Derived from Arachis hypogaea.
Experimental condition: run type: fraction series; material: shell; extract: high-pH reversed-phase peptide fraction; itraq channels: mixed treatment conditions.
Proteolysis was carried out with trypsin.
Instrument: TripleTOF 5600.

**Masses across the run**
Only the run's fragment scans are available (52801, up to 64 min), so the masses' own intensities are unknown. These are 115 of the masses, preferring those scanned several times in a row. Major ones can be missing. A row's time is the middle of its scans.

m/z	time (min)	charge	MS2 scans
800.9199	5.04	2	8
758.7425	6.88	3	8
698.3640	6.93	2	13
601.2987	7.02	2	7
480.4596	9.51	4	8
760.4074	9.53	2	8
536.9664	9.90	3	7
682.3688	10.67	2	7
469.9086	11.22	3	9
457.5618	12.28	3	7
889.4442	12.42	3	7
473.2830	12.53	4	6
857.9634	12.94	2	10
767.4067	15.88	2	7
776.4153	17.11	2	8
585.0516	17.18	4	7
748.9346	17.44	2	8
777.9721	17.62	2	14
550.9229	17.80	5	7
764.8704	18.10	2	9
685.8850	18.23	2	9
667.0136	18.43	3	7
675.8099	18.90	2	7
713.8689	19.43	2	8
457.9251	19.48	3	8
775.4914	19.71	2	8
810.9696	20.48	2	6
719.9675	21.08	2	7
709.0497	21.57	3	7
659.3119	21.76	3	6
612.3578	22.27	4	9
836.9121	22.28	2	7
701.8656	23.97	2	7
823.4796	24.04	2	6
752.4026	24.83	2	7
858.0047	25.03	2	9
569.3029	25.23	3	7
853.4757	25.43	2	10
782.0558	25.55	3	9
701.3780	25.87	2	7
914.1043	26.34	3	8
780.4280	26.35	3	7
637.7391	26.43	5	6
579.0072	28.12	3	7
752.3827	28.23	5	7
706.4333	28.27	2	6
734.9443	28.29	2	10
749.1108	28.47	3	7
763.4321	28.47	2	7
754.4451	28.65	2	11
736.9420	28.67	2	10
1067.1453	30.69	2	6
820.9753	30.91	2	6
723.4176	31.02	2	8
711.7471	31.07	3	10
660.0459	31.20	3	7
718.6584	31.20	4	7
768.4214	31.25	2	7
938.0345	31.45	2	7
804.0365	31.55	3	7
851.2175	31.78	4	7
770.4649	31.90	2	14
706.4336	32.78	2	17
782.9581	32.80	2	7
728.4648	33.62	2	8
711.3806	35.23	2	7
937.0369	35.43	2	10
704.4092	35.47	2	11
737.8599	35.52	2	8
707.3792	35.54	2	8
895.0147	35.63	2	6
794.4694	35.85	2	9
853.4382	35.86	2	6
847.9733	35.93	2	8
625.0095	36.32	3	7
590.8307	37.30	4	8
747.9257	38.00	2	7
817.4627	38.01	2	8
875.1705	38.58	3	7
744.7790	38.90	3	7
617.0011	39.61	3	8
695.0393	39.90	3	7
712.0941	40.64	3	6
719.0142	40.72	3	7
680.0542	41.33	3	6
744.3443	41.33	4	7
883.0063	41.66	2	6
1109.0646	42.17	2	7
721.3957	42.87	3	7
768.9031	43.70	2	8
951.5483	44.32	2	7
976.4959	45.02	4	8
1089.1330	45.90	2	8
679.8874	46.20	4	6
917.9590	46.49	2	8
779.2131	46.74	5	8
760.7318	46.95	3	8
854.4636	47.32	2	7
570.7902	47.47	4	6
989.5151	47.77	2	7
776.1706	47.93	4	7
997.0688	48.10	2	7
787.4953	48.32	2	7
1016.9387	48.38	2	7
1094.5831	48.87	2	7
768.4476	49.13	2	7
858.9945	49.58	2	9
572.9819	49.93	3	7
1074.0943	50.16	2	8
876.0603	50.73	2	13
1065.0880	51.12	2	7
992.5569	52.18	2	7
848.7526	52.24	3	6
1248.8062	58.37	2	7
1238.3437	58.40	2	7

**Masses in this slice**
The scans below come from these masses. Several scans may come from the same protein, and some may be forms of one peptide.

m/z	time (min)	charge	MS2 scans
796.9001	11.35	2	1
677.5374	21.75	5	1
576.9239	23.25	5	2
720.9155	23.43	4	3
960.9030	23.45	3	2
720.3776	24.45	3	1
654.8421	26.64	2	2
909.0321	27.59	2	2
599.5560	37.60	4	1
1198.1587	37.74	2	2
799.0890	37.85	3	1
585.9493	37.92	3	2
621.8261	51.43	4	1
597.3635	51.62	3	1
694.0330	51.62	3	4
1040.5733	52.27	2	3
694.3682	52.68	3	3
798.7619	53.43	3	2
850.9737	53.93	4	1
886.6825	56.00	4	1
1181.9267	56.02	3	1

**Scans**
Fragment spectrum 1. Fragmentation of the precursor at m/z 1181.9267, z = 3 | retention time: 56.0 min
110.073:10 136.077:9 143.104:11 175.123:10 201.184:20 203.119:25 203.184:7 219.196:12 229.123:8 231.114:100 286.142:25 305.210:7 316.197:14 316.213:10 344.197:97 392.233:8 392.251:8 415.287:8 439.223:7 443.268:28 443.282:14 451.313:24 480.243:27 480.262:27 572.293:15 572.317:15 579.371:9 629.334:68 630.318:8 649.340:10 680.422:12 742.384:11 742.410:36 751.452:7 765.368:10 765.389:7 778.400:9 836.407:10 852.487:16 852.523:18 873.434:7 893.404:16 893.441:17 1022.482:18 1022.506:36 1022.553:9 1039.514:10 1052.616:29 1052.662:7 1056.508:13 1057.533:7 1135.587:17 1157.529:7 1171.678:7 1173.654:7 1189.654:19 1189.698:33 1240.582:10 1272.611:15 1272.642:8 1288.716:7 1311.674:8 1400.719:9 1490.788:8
Peaks accounted for: 110.073 = imm. H; 136.077 = imm. Y; 392.251 = b1; 480.262 = y4; 765.368 = y13^2; 765.389 = y7; 778.400 = b4; 893.441 = b5; 1022.506 = y9; 1056.508 = b6; 1135.587 = y10; 1157.529 = b7; 1240.582 = b8-18; 1272.642 = y11; 1400.719 = y12
Peptide candidates:
#1 (+304.21)-SAWEDYTTASDADLIAEQHIWAAVDAYAR, 90%
Source protein: PRISE-like Rossmann-fold domain-containing protein (Ahy_A05g022481, A0A445D0U4)

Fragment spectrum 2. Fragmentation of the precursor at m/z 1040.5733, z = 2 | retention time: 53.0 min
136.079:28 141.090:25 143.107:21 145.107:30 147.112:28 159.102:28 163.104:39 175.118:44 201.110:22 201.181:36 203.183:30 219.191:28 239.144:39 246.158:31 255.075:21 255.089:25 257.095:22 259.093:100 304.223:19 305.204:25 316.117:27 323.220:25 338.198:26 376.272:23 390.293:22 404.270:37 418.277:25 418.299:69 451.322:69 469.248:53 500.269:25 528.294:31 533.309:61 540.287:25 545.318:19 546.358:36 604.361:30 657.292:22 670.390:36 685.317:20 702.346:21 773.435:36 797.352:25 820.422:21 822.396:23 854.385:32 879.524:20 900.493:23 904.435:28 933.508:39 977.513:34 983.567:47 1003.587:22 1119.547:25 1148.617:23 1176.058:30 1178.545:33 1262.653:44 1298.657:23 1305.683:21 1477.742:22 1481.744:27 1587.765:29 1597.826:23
Peaks accounted for: 175.118 = y1; 390.293 = a1; 418.299 = b1; 820.422 = y7; 933.508 = y8; 1262.653 = y11; 1477.742 = y13
Peptide candidates:
#1 (+304.21)-LNASQSLELAFNIAER, 90%
Source protein: Phospho-2-dehydro-3-deoxyheptonate aldolase (Ahy_A10g050833, A0A445BAL3)

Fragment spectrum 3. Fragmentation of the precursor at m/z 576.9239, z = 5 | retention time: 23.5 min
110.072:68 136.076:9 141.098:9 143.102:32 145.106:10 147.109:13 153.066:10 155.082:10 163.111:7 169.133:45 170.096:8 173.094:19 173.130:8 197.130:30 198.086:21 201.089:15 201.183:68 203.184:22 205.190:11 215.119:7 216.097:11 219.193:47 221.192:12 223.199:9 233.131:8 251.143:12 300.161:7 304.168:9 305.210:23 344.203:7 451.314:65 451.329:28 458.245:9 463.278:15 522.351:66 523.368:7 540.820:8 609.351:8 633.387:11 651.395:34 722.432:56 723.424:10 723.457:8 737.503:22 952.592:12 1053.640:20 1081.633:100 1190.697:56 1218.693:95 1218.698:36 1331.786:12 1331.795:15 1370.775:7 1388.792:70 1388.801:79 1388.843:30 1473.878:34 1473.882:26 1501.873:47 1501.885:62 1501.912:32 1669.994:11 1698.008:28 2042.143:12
Peaks accounted for: 110.072 = imm. H; 198.086 = int(GGT-18); 216.097 = int(GGT); 305.210 = intact tag; 451.314 = y1; 522.351 = y2; 633.387 = y3-18; 651.395 = y3; 722.432 = y4; 737.503 = b1; 952.592 = b4; 1053.640 = a5; 1081.633 = b5; 1190.697 = a6; 1218.698 = b6; 1331.786 = b7; 1370.775 = b8-18; 1388.801 = b8; 1473.882 = a9; 1501.885 = b9; 1698.008 = b11; 2042.143 = b14-18
Peptide candidates:
#1 (+304.21)-K(+304.21)GGTEHLGLPVFNTVAEAK(+304.21), 99%
Source protein: Succinate--CoA ligase [ADP-forming] subunit alpha, mitochondrial (Ahy_B05g074385, A0A444YYS4)

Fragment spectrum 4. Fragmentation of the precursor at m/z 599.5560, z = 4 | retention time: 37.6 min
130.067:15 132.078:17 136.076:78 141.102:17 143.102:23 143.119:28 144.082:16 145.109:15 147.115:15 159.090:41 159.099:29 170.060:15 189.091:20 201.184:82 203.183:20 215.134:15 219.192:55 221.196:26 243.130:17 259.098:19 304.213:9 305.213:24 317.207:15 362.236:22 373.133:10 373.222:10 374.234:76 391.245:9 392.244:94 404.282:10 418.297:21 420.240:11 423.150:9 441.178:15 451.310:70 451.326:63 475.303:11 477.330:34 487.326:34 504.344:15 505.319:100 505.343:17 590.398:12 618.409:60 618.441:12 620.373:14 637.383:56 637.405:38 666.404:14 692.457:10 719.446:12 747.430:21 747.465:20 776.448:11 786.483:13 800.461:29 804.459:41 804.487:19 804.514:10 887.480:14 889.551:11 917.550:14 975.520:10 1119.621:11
Peaks accounted for: 136.076 = imm. Y; 159.090 = imm. W; 305.213 = intact tag; 392.244 = b1; 451.326 = y1; 477.330 = a2; 487.326 = b2-18; 618.409 = b3; 620.373 = y2-17; 637.405 = y2; 747.465 = b4; 800.461 = y3; 804.487 = b5; 887.480 = y4; 917.550 = b6; 1119.621 = b8
Peptide candidates:
#1 (+304.21)-SILEGLSDSTNSSYWK(+304.21), 99%
Source protein: V-type proton ATPase subunit C (Ahy_A06g029519, A0A445CTJ8)

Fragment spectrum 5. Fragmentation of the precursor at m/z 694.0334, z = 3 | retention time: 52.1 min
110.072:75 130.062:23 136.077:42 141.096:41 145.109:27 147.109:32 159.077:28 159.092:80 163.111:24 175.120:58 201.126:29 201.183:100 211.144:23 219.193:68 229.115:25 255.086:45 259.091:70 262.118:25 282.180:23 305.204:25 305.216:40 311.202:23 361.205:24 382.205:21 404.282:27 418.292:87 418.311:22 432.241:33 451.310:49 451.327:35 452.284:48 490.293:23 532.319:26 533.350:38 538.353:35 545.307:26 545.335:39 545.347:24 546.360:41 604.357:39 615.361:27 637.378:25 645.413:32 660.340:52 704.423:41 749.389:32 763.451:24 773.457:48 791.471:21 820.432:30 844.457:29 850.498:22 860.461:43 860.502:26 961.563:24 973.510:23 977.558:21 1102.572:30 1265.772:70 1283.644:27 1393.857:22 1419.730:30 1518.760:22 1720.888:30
Peaks accounted for: 159.092 = imm. W; 175.120 = y1; 361.205 = y2; 418.292 = b1; 432.241 = y3; 546.360 = b2; 660.340 = y5; 704.423 = b4; 773.457 = b5-18; 791.471 = b5; 844.457 = y7; 860.461 = b6-18; 973.510 = y8; 977.558 = b7; 1102.572 = y9
Peptide candidates:
#1 (+304.21)-LQSASSVEEALDIAWR with an M+1 precursor, 90%
Source protein: monodehydroascorbate reductase (NADH) (Ahy_B03g064228, A0A444ZZ66)

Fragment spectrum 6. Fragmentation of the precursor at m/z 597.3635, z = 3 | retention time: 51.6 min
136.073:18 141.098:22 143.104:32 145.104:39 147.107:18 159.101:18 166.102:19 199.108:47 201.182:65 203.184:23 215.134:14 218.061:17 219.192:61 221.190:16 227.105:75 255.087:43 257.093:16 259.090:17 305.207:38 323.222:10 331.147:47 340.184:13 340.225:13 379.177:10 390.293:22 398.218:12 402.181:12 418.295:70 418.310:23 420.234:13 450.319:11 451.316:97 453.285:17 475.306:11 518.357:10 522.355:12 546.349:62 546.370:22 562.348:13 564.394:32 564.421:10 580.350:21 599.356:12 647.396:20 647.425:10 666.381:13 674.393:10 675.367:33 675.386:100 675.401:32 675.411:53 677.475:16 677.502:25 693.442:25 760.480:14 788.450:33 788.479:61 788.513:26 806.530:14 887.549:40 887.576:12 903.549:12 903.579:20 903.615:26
Peaks accounted for: 340.184 = int(PEL); 418.295 = b1; 451.316 = y1; 518.357 = a2; 546.349 = b2; 564.394 = y2; 647.396 = a3; 675.401 = b3; 677.475 = y3; 760.480 = a4; 788.479 = b4; 788.513 = y4-18; 806.530 = y4; 887.549 = b5; 903.579 = y5
Peptide candidates:
#1 (+304.21)-LQELVPELLK(+304.21), 50%
#2 (+304.21)-IQELVPELLK(+304.21), 50%
Mass alone cannot separate the I and L versions.
Source protein: SEC7 domain-containing protein (Ahy_A07g032056, A0A445C5T5)

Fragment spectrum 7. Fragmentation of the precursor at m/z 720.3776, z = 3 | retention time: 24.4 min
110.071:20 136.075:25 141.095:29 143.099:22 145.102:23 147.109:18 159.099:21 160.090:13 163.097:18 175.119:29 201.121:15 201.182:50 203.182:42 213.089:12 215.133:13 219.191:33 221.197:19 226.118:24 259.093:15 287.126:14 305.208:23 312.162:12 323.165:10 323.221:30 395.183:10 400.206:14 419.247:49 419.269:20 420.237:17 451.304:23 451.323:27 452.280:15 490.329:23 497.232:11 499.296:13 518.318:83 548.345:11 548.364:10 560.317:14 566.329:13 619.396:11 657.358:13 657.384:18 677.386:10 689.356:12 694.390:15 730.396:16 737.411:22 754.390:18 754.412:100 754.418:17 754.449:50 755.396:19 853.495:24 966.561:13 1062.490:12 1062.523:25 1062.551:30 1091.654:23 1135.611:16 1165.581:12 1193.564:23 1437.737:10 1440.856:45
Peaks accounted for: 160.090 = y3^2; 175.119 = y1; 490.329 = a2; 518.318 = b2; 560.317 = y5; 657.358 = y6; 730.396 = b4; 754.418 = y7; 853.495 = y8; 966.561 = y9; 1062.551 = b8; 1165.581 = a9; 1193.564 = b9
Peptide candidates:
#1 (+304.21)-NVPDTSSGMLVPPQISGR, 99%
Source protein: Uncharacterized protein (Ahy_A08g040431, A0A445BZJ3)

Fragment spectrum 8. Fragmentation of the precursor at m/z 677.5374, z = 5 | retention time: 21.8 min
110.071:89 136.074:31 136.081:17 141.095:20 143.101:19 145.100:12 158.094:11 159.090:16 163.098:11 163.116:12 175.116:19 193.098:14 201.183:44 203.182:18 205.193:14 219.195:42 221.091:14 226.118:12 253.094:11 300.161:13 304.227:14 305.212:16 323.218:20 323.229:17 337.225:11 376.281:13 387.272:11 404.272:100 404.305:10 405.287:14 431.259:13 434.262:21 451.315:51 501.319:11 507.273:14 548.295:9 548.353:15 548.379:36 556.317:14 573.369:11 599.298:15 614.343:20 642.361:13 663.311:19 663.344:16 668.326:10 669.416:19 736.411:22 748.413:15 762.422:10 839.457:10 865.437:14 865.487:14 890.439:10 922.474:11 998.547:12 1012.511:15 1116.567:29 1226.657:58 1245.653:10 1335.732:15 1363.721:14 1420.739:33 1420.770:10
Peaks accounted for: 110.071 = imm. H; 136.074 = imm. Y; 159.090 = imm. W; 305.212 = intact tag; 451.315 = y1; 548.295 = b2; 748.413 = b4; 922.474 = b6
Peptide candidates:
#1 (+304.21)-NESLSSEHPHVNLEQYSSFWQEK(+304.21), 40%
Source protein: SEC7 domain-containing protein (Ahy_A07g032056, A0A445C5T5), if the peptide is right

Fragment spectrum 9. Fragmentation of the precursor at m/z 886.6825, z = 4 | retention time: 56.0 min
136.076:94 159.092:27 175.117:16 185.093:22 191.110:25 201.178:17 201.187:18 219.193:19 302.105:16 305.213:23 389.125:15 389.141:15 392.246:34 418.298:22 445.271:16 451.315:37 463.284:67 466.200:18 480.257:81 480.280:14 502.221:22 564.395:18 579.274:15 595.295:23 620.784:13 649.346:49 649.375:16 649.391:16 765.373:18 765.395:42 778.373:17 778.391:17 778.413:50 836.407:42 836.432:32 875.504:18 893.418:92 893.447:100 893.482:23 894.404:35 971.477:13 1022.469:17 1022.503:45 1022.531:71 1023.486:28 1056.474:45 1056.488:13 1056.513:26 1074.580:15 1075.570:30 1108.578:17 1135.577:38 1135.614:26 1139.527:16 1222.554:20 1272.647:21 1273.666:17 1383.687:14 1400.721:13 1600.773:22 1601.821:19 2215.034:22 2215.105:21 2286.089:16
Same neutral mass as scan 1, in a different charge state and at about the same time. Shared peaks include scan 1's b6, y4, y7, y9, y10, y11, y12 and y13^2.
Peaks accounted for: 136.076 = imm. Y; 159.092 = imm. W; 175.117 = y1; 305.213 = intact tag; 392.246 = b1; 445.271 = b2-18; 463.284 = b2; 480.257 = y4; 765.373 = y13^2; 765.395 = y7; 778.413 = b4; 836.432 = y8; 893.418 = b5; 971.477 = y17^2; 1022.503 = y9; 1056.488 = b6; 1135.577 = y10; 1139.527 = b7-18; 1272.647 = y11; 1383.687 = y12-17; 1400.721 = y12; 1600.773 = y14; 2215.105 = y20; 2286.089 = y21
Peptide candidates:
#1 (+304.21)-SAWEDYTTASDADLIAEQHIWAAVDAYAR, 99%
Source protein: PRISE-like Rossmann-fold domain-containing protein (Ahy_A05g022481, A0A445D0U4)

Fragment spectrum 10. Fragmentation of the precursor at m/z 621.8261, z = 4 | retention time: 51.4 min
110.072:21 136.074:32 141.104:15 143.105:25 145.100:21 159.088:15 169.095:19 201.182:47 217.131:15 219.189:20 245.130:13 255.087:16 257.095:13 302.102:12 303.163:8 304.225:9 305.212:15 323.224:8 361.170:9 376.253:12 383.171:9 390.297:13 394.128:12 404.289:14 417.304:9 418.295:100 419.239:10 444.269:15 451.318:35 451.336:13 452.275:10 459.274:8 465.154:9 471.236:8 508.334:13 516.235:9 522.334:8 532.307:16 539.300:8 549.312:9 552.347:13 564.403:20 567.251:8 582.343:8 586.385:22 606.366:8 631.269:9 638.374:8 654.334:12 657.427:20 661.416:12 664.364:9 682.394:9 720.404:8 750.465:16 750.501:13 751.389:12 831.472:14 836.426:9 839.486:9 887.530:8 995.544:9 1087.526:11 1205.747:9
Peaks accounted for: 110.072 = imm. H; 136.074 = imm. Y; 305.212 = intact tag; 390.297 = a1; 418.295 = b1; 444.269 = y4^2; 451.318 = y1; 564.403 = y2; 586.385 = b3; 657.427 = b4; 682.394 = y8^2; 887.530 = y4
Peptide candidates:
#1 (+304.21)-LPAAYDDAVETFHWIK(+304.21), 90%
Source protein: Alpha/beta hydrolase fold-3 domain-containing protein (Ahy_A05g022089, A0A445CZK4)

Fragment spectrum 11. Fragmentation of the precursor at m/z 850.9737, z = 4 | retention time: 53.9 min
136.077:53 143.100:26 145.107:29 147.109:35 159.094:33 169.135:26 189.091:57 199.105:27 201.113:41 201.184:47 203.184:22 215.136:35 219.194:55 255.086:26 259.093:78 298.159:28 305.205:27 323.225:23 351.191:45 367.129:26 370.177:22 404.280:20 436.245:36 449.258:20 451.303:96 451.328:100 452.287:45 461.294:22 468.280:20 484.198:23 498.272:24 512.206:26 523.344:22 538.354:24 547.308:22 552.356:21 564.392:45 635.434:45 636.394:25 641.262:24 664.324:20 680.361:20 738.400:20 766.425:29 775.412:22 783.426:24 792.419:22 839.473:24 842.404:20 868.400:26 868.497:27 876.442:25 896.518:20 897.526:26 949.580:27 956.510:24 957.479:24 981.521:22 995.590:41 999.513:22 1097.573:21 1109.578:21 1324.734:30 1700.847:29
Peaks accounted for: 136.077 = imm. Y; 451.328 = y1; 468.280 = b1; 564.392 = y2; 635.434 = y3; 636.394 = y9-18^2; 783.426 = b4; 896.518 = b5; 897.526 = b5 iso1; 956.510 = y15-17^2; 995.590 = b6; 1324.734 = b9
Peptide candidates:
#1 (+304.21)-YVDTLVLESFPPDSDQQQALITAIK(+304.21) with an M+1 precursor, 70%
Source protein: Pullulanase 1 (Ahy_B09g098538, A0A444XRJ1), if the peptide is right

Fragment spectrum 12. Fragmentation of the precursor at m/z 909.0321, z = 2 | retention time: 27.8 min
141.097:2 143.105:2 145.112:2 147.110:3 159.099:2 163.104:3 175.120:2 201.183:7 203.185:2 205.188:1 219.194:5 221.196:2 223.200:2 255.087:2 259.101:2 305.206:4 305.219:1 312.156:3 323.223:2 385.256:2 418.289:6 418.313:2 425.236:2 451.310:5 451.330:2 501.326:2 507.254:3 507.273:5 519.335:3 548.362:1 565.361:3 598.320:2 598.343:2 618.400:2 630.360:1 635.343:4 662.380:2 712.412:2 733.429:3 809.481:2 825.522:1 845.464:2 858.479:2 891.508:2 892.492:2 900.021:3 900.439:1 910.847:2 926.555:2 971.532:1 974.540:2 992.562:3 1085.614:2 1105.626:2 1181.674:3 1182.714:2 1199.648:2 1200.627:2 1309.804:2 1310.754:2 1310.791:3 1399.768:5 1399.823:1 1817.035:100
Peaks accounted for: 418.289 = b1; 451.310 = y1; 501.326 = b2-18; 519.335 = b2; 565.361 = y2; 618.400 = b3; 712.412 = y3; 733.429 = b4; 825.522 = y4; 891.508 = b6; 900.021 = precursor-18^2; 926.555 = y5; 974.540 = b7-18; 992.562 = b7; 1105.626 = b8; 1199.648 = y8; 1399.768 = y10
Peptide candidates:
#1 (+304.21)-ITVDSATLFNK(+304.21), 99%
Source protein: 1-deoxy-D-xylulose-5-phosphate reductoisomerase (Ahy_A01g001970, A0A445EQ23)

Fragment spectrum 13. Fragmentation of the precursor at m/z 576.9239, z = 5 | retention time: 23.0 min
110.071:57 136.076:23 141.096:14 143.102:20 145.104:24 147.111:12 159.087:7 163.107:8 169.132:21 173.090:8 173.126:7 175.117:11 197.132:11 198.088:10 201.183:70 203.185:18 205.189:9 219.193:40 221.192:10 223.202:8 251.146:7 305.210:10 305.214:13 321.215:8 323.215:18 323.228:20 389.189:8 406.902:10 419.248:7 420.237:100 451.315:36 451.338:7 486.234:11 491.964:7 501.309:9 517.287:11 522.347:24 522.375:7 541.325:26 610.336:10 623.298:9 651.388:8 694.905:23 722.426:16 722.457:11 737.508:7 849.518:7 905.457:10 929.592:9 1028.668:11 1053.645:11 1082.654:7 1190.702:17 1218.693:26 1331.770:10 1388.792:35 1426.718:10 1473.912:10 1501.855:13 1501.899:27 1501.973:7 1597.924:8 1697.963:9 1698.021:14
The same precursor as scan 3. The peaks in common include scan 3's b7, b8, b9, b11, y1, y2, y3 and y4.
Peaks accounted for: 110.071 = imm. H; 305.210 = intact tag; 406.902 = b6^3; 451.315 = y1; 501.309 = b9^3; 522.347 = y2; 541.325 = b5^2; 651.388 = y3; 694.905 = b8^2; 722.426 = y4; 737.508 = b1; 849.518 = b11^2; 1190.702 = a6; 1218.693 = b6; 1331.770 = b7; 1388.792 = b8; 1501.899 = b9; 1698.021 = b11
Peptide candidates:
#1 (+304.21)-K(+304.21)GGTEHLGLPVFNTVAEAK(+304.21), 99%
Source protein: Succinate--CoA ligase [ADP-forming] subunit alpha, mitochondrial (Ahy_B05g074385, A0A444YYS4)

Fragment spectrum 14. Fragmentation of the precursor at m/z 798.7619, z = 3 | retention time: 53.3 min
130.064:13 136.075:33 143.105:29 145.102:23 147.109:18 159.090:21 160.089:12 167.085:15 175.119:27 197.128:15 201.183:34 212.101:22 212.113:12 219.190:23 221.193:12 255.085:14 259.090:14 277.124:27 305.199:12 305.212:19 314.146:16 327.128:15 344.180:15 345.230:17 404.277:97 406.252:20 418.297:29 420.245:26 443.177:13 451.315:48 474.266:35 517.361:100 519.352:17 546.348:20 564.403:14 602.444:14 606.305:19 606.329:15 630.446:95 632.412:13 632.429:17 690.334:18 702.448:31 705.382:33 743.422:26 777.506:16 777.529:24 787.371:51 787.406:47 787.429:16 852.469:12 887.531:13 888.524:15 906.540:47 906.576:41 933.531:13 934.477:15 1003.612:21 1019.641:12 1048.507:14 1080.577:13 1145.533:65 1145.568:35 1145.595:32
Peaks accounted for: 175.119 = y1; 305.212 = intact tag; 344.180 = int(EIT); 345.230 = y3; 404.277 = b1; 443.177 = int(PTDE); 474.266 = y4; 517.361 = b2; 602.444 = a3; 630.446 = b3; 690.334 = y6; 777.506 = b4; 787.406 = y7; 906.576 = b5; 934.477 = y8; 1019.641 = b6; 1048.507 = y9; 1145.568 = y10
Peptide candidates:
#1 (+304.21)-VLIFEITEPNFPTDEAVR, 99%
Source protein: G-patch domain-containing protein (Ahy_B04g070542, A0A444ZHL7)

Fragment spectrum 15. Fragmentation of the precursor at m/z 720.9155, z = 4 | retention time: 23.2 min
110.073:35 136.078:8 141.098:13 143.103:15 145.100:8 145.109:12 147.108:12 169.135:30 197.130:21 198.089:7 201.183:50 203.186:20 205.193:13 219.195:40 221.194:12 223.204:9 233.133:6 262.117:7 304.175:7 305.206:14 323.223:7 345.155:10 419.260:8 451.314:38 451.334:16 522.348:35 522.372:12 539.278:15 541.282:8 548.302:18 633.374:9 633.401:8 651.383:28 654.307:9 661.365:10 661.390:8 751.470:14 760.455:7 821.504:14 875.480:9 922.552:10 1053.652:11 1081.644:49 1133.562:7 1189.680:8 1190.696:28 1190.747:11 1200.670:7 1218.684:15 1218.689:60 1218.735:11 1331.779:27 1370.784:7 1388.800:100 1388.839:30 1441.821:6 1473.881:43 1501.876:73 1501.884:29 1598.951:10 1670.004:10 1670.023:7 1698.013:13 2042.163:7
The same neutral mass as scan 3, in a different charge state and at about the same time. Recurring here: that scan's b6, b7, b8, b9, b11, y1, y2 and y3.
Peaks accounted for: 110.073 = imm. H; 451.314 = y1; 522.348 = y2; 633.374 = y3-18; 651.383 = y3; 821.504 = y5; 922.552 = y6; 1081.644 = b5; 1190.696 = a6; 1200.670 = b6-18; 1218.689 = b6; 1331.779 = b7; 1370.784 = b8-18; 1388.800 = b8; 1473.881 = a9; 1501.884 = b9; 1598.951 = b10; 1670.004 = a11; 1698.013 = b11; 2042.163 = b14-18
Peptide candidates:
#1 (+304.21)-K(+304.21)GGTEHLGLPVFNTVAEAK(+304.21), 99%
Source protein: Succinate--CoA ligase [ADP-forming] subunit alpha, mitochondrial (Ahy_B05g074385, A0A444YYS4)

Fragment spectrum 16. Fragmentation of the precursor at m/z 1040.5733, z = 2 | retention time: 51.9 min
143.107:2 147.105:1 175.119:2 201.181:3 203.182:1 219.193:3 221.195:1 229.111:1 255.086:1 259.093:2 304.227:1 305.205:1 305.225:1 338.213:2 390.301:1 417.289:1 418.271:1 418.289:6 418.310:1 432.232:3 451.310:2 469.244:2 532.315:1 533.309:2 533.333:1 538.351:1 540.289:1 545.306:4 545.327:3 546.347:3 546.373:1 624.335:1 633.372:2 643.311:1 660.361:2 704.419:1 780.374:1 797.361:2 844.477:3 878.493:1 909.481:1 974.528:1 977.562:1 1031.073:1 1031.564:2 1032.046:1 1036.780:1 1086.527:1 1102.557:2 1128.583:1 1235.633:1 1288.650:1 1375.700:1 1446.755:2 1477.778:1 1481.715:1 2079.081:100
Peaks accounted for: 175.119 = y1; 390.301 = a1; 418.289 = b1; 1031.564 = precursor-18^2; 1032.046 = precursor-17^2; 1477.778 = y13
Peptide candidates:
#1 (+304.21)-LNASQSLELAFNIAER, 60%
Source protein: Phospho-2-dehydro-3-deoxyheptonate aldolase (Ahy_A10g050833, A0A445BAL3), if the peptide is right
Likely co-fragmented peptide: (+304.21)-LQSASSVEEALDIAWR, charge 2, m/z 1040.07; its peaks: 432.232 = y3; 704.419 = b4; 878.493 = b6; 977.562 = b7; 1102.557 = y9; 1288.650 = y11

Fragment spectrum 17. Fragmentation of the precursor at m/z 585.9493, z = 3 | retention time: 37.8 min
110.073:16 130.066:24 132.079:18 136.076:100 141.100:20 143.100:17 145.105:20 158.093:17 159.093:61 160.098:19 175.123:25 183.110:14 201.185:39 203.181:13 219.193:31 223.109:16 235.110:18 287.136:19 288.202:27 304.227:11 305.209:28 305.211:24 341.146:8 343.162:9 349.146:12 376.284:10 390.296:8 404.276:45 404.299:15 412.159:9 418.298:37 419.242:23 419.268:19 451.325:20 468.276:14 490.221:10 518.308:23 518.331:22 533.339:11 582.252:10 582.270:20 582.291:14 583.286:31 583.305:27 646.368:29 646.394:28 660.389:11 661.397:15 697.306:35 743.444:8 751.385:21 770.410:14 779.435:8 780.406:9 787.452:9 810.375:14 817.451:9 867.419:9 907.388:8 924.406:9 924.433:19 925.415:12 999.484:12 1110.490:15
Peaks accounted for: 158.093 = y1-17; 159.093 = imm. W; 160.098 = imm. W iso1; 287.136 = y2-17; 305.211 = intact tag; 343.162 = int(NLD); 349.146 = y5^2; 376.284 = a1; 404.276 = b1; 518.331 = b2; 582.270 = y4; 646.394 = b3; 697.306 = y5; 810.375 = y6; 907.388 = y7-17; 924.433 = y7; 1110.490 = y8
Peptide candidates:
#1 (+304.21)-VNQWNLDFMER, 99%
Source protein: a variant or close relative of Phospho-2-dehydro-3-deoxyheptonate aldolase (Ahy_A10g050833, A0A445BAL3)

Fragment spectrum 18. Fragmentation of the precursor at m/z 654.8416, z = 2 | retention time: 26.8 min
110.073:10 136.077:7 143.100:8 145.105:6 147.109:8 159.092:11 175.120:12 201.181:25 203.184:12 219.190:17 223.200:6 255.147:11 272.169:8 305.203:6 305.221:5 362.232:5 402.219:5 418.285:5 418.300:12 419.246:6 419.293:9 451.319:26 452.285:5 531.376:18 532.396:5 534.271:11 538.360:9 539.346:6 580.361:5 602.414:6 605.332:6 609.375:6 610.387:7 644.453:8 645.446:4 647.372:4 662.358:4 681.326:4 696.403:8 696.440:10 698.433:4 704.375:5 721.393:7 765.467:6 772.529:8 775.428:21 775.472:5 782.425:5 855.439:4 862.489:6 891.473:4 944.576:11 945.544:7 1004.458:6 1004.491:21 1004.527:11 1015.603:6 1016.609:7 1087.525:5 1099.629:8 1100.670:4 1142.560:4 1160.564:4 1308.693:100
Peaks accounted for: 159.092 = imm. W; 175.120 = y1; 255.147 = y2-17; 272.169 = y2; 362.232 = b1; 402.219 = y3-17; 419.246 = y3; 647.372 = b4; 704.375 = b5; 775.428 = y6
Peptide candidates:
#1 (+304.21)-GGDLGWFPR, 90%
Source protein: Peptidyl-prolyl cis-trans isomerase (Ahy_B03g068852, A0A0A6ZDY1)

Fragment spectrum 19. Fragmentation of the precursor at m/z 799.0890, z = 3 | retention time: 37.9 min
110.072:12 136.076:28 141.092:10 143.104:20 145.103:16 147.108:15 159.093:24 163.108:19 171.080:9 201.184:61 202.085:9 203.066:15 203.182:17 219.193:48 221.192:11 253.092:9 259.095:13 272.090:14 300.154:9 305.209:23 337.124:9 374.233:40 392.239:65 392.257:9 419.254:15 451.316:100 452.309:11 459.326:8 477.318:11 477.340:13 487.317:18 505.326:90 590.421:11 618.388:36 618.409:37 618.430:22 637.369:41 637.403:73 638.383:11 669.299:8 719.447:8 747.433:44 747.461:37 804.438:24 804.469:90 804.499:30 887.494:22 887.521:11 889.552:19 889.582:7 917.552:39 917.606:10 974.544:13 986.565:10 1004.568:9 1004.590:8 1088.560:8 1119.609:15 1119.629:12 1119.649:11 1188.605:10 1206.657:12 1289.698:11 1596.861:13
Same neutral mass as scan 4, in a different charge state and at about the same time. Recurring here: that scan's b3, b4, b5, b6, b8, y1, y2 and y4.
Peaks accounted for: 136.076 = imm. Y; 159.093 = imm. W; 203.066 = int(SD); 300.154 = int(LEG); 305.209 = intact tag; 392.239 = b1; 451.316 = y1; 477.340 = a2; 487.317 = b2-18; 505.326 = b2; 590.421 = a3; 618.409 = b3; 637.403 = y2; 747.461 = b4; 804.469 = b5; 887.494 = y4; 917.552 = b6; 974.544 = y5; 986.565 = b7-18; 1004.590 = b7; 1088.560 = y6; 1119.629 = b8; 1206.657 = b9; 1289.698 = b10-18
Peptide candidates:
#1 (+304.21)-SILEGLSDSTNSSYWK(+304.21), 99%
Source protein: V-type proton ATPase subunit C (Ahy_A06g029519, A0A445CTJ8)

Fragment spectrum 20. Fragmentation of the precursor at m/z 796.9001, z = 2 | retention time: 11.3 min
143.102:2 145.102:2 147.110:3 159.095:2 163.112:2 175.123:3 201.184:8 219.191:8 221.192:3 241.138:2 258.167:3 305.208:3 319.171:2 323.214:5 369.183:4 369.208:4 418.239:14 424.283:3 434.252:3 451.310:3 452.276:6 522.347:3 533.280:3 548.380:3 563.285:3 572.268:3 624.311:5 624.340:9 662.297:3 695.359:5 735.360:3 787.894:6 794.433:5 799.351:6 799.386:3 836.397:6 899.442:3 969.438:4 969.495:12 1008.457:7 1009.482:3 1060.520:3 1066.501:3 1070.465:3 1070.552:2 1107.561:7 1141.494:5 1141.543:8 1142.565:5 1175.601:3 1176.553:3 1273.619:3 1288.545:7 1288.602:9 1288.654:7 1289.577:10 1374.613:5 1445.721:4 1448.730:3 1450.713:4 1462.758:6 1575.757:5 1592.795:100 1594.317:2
Peaks accounted for: 305.208 = intact tag; 319.171 = y3; 418.239 = y4; 424.283 = a1; 452.276 = b1; 624.340 = b3; 695.359 = b4; 787.894 = precursor-18^2; 794.433 = b5; 1060.520 = b7; 1066.501 = y10-18; 1141.543 = y11; 1592.795 = precursor
Peptide candidates:
#1 (+304.21)-FGDAVHEDVGSR, 99%
Source protein: Eukaryotic translation initiation factor 3 subunit G (Ahy_A03g011034, A0A445DPD6)

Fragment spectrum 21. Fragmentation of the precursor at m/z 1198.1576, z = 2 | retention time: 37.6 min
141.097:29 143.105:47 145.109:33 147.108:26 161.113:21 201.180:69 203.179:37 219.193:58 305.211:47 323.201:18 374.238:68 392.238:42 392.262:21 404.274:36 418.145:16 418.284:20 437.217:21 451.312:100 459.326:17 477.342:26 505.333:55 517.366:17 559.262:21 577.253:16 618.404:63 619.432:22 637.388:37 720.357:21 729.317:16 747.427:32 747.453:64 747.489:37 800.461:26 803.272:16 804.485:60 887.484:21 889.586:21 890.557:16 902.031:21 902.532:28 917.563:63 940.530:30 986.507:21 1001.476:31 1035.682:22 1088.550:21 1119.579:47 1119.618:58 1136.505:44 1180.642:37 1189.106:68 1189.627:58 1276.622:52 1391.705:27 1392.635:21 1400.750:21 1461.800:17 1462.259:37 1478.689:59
Same neutral mass as scan 19, in a different charge state and at about the same time. Shared peaks include scan 19's b4, b5, b6, b8, y1, y2, y4 and y6.
Peaks accounted for: 305.211 = intact tag; 392.238 = b1; 451.312 = y1; 477.342 = a2; 505.333 = b2; 618.404 = b3; 637.388 = y2; 747.453 = b4; 800.461 = y3; 804.485 = b5; 887.484 = y4; 917.563 = b6; 1088.550 = y6; 1119.618 = b8; 1189.106 = precursor-18^2; 1189.627 = y7; 1276.622 = y8; 1478.689 = y10
Peptide candidates:
#1 (+304.21)-SILEGLSDSTNSSYWK(+304.21), 99%
Source protein: V-type proton ATPase subunit C (Ahy_A06g029519, A0A445CTJ8)

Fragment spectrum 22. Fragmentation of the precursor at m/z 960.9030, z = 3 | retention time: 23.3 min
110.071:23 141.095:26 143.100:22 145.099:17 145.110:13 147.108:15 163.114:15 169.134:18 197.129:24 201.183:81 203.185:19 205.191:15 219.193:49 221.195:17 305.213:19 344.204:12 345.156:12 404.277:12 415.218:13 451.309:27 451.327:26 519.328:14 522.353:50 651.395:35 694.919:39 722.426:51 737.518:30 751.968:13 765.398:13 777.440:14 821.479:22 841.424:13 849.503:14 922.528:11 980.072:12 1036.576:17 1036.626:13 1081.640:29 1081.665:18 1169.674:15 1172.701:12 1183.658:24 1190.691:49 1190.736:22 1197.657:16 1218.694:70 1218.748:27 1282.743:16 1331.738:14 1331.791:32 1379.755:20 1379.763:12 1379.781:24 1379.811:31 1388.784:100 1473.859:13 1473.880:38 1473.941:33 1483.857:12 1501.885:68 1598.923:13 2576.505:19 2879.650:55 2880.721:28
The same neutral mass as scan 15, at another charge and at about the same time. Recurring here: scan 15's b6, b7, b8, b9, b10, y1, y2 and y3.
Peaks accounted for: 110.071 = imm. H; 169.134 = int(PV-28); 197.129 = int(PV); 305.213 = intact tag; 451.309 = y1; 522.353 = y2; 651.395 = y3; 694.919 = b8^2; 722.426 = y4; 737.518 = b1; 849.503 = b11^2; 980.072 = b13^2; 1036.576 = y7; 1081.640 = b5; 1183.658 = y8; 1218.694 = b6; 1282.743 = y9; 1331.791 = b7; 1379.781 = y10; 1388.784 = b8; 1483.857 = b9-18; 1501.885 = b9; 1598.923 = b10
Peptide candidates:
#1 (+304.21)-K(+304.21)GGTEHLGLPVFNTVAEAK(+304.21), 99%
Source protein: Succinate--CoA ligase [ADP-forming] subunit alpha, mitochondrial (Ahy_B05g074385, A0A444YYS4)

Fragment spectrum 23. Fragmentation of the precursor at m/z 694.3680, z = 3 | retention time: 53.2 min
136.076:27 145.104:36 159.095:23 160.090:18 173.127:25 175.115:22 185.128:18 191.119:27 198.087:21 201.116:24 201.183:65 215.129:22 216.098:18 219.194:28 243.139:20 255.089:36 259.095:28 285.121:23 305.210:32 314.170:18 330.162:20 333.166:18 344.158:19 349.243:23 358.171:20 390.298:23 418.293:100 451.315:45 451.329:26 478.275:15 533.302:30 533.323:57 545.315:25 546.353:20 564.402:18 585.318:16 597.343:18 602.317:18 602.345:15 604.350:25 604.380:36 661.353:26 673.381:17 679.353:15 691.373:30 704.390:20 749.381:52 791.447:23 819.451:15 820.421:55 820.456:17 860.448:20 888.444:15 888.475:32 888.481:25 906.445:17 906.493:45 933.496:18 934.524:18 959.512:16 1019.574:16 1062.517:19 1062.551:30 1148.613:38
Compared with scan 2, the neutral mass is about 0.95 Da heavier. The peaks in common include that scan's b1, y1, y7 and y8.
Peaks accounted for: 175.115 = y1; 305.210 = intact tag; 314.170 = int(ELA); 330.162 = int(SLE); 358.171 = y3-17; 390.298 = a1; 418.293 = b1; 533.323 = b2; 602.317 = y5; 604.350 = b3; 673.381 = b4-18; 749.381 = y6; 791.447 = a5; 819.451 = b5; 820.421 = y7; 888.475 = b6-18; 906.493 = b6; 933.496 = y8; 1019.574 = b7; 1062.551 = y9; 1148.613 = b8
Peptide candidates:
#1 (+304.21)-LN(+0.98)ASQSLELAFNIAER, 99%
Source protein: Phospho-2-dehydro-3-deoxyheptonate aldolase (Ahy_A10g050833, A0A445BAL3)

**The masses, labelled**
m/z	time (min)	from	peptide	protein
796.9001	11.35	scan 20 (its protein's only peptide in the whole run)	(+304.21)-FGDAVHEDVGSR	Eukaryotic translation initiation factor 3 subunit G (A0A445DPD6) (rests on one peptide)
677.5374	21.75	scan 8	(+304.21)-NESLSSEHPHVNLEQYSSFWQEK(+304.21) (only a guess)	SEC7 domain-containing protein (A0A445C5T5), if the peptide is right
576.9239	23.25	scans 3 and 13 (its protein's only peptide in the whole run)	(+304.21)-K(+304.21)GGTEHLGLPVFNTVAEAK(+304.21)	Succinate--CoA ligase [ADP-forming] subunit alpha, mitochondrial (A0A444YYS4) (rests on one peptide)
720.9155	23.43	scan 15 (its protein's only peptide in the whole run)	(+304.21)-K(+304.21)GGTEHLGLPVFNTVAEAK(+304.21)	Succinate--CoA ligase [ADP-forming] subunit alpha, mitochondrial (A0A444YYS4) (rests on one peptide)
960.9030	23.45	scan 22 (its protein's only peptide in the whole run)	(+304.21)-K(+304.21)GGTEHLGLPVFNTVAEAK(+304.21)	Succinate--CoA ligase [ADP-forming] subunit alpha, mitochondrial (A0A444YYS4) (rests on one peptide)
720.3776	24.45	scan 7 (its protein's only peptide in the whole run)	(+304.21)-NVPDTSSGMLVPPQISGR	Uncharacterized protein (A0A445BZJ3) (rests on one peptide)
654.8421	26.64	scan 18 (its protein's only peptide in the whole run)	(+304.21)-GGDLGWFPR	Peptidyl-prolyl cis-trans isomerase (A0A0A6ZDY1) (rests on one peptide)
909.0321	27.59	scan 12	(+304.21)-ITVDSATLFNK(+304.21)	1-deoxy-D-xylulose-5-phosphate reductoisomerase (A0A445EQ23)
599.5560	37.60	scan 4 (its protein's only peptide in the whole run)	(+304.21)-SILEGLSDSTNSSYWK(+304.21)	V-type proton ATPase subunit C (A0A445CTJ8) (rests on one peptide)
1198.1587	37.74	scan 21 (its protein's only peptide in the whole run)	(+304.21)-SILEGLSDSTNSSYWK(+304.21)	V-type proton ATPase subunit C (A0A445CTJ8) (rests on one peptide)
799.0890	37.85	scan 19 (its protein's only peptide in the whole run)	(+304.21)-SILEGLSDSTNSSYWK(+304.21)	V-type proton ATPase subunit C (A0A445CTJ8) (rests on one peptide)
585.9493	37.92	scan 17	(+304.21)-VNQWNLDFMER	a variant or close relative of Phospho-2-dehydro-3-deoxyheptonate aldolase (A0A445BAL3)
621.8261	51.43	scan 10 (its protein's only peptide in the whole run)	(+304.21)-LPAAYDDAVETFHWIK(+304.21)	Alpha/beta hydrolase fold-3 domain-containing protein (A0A445CZK4) (rests on one peptide)
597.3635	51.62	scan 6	(+304.21)-LQELVPELLK(+304.21) (I or L uncertain)	SEC7 domain-containing protein (A0A445C5T5)
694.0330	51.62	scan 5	(+304.21)-LQSASSVEEALDIAWR with an M+1 precursor	monodehydroascorbate reductase (NADH) (A0A444ZZ66)
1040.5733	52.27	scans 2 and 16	(+304.21)-LNASQSLELAFNIAER	Phospho-2-dehydro-3-deoxyheptonate aldolase (A0A445BAL3)
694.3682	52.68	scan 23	(+304.21)-LN(+0.98)ASQSLELAFNIAER	Phospho-2-dehydro-3-deoxyheptonate aldolase (A0A445BAL3)
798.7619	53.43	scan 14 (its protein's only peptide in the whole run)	(+304.21)-VLIFEITEPNFPTDEAVR	G-patch domain-containing protein (A0A444ZHL7) (rests on one peptide)
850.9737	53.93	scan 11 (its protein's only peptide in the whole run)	(+304.21)-YVDTLVLESFPPDSDQQQALITAIK(+304.21) with an M+1 precursor (uncertain)	Pullulanase 1 (A0A444XRJ1), if the peptide is right (rests on one peptide)
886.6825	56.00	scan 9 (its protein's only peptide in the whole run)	(+304.21)-SAWEDYTTASDADLIAEQHIWAAVDAYAR	PRISE-like Rossmann-fold domain-containing protein (A0A445D0U4) (rests on one peptide)
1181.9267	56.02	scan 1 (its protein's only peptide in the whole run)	(+304.21)-SAWEDYTTASDADLIAEQHIWAAVDAYAR	PRISE-like Rossmann-fold domain-containing protein (A0A445D0U4) (rests on one peptide)

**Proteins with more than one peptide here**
- Scans 2, 17 and 23: 2 peptides of Phospho-2-dehydro-3-deoxyheptonate aldolase (Ahy_A10g050833, A0A445BAL3) or of its close relatives. Scan 16 may belong here too.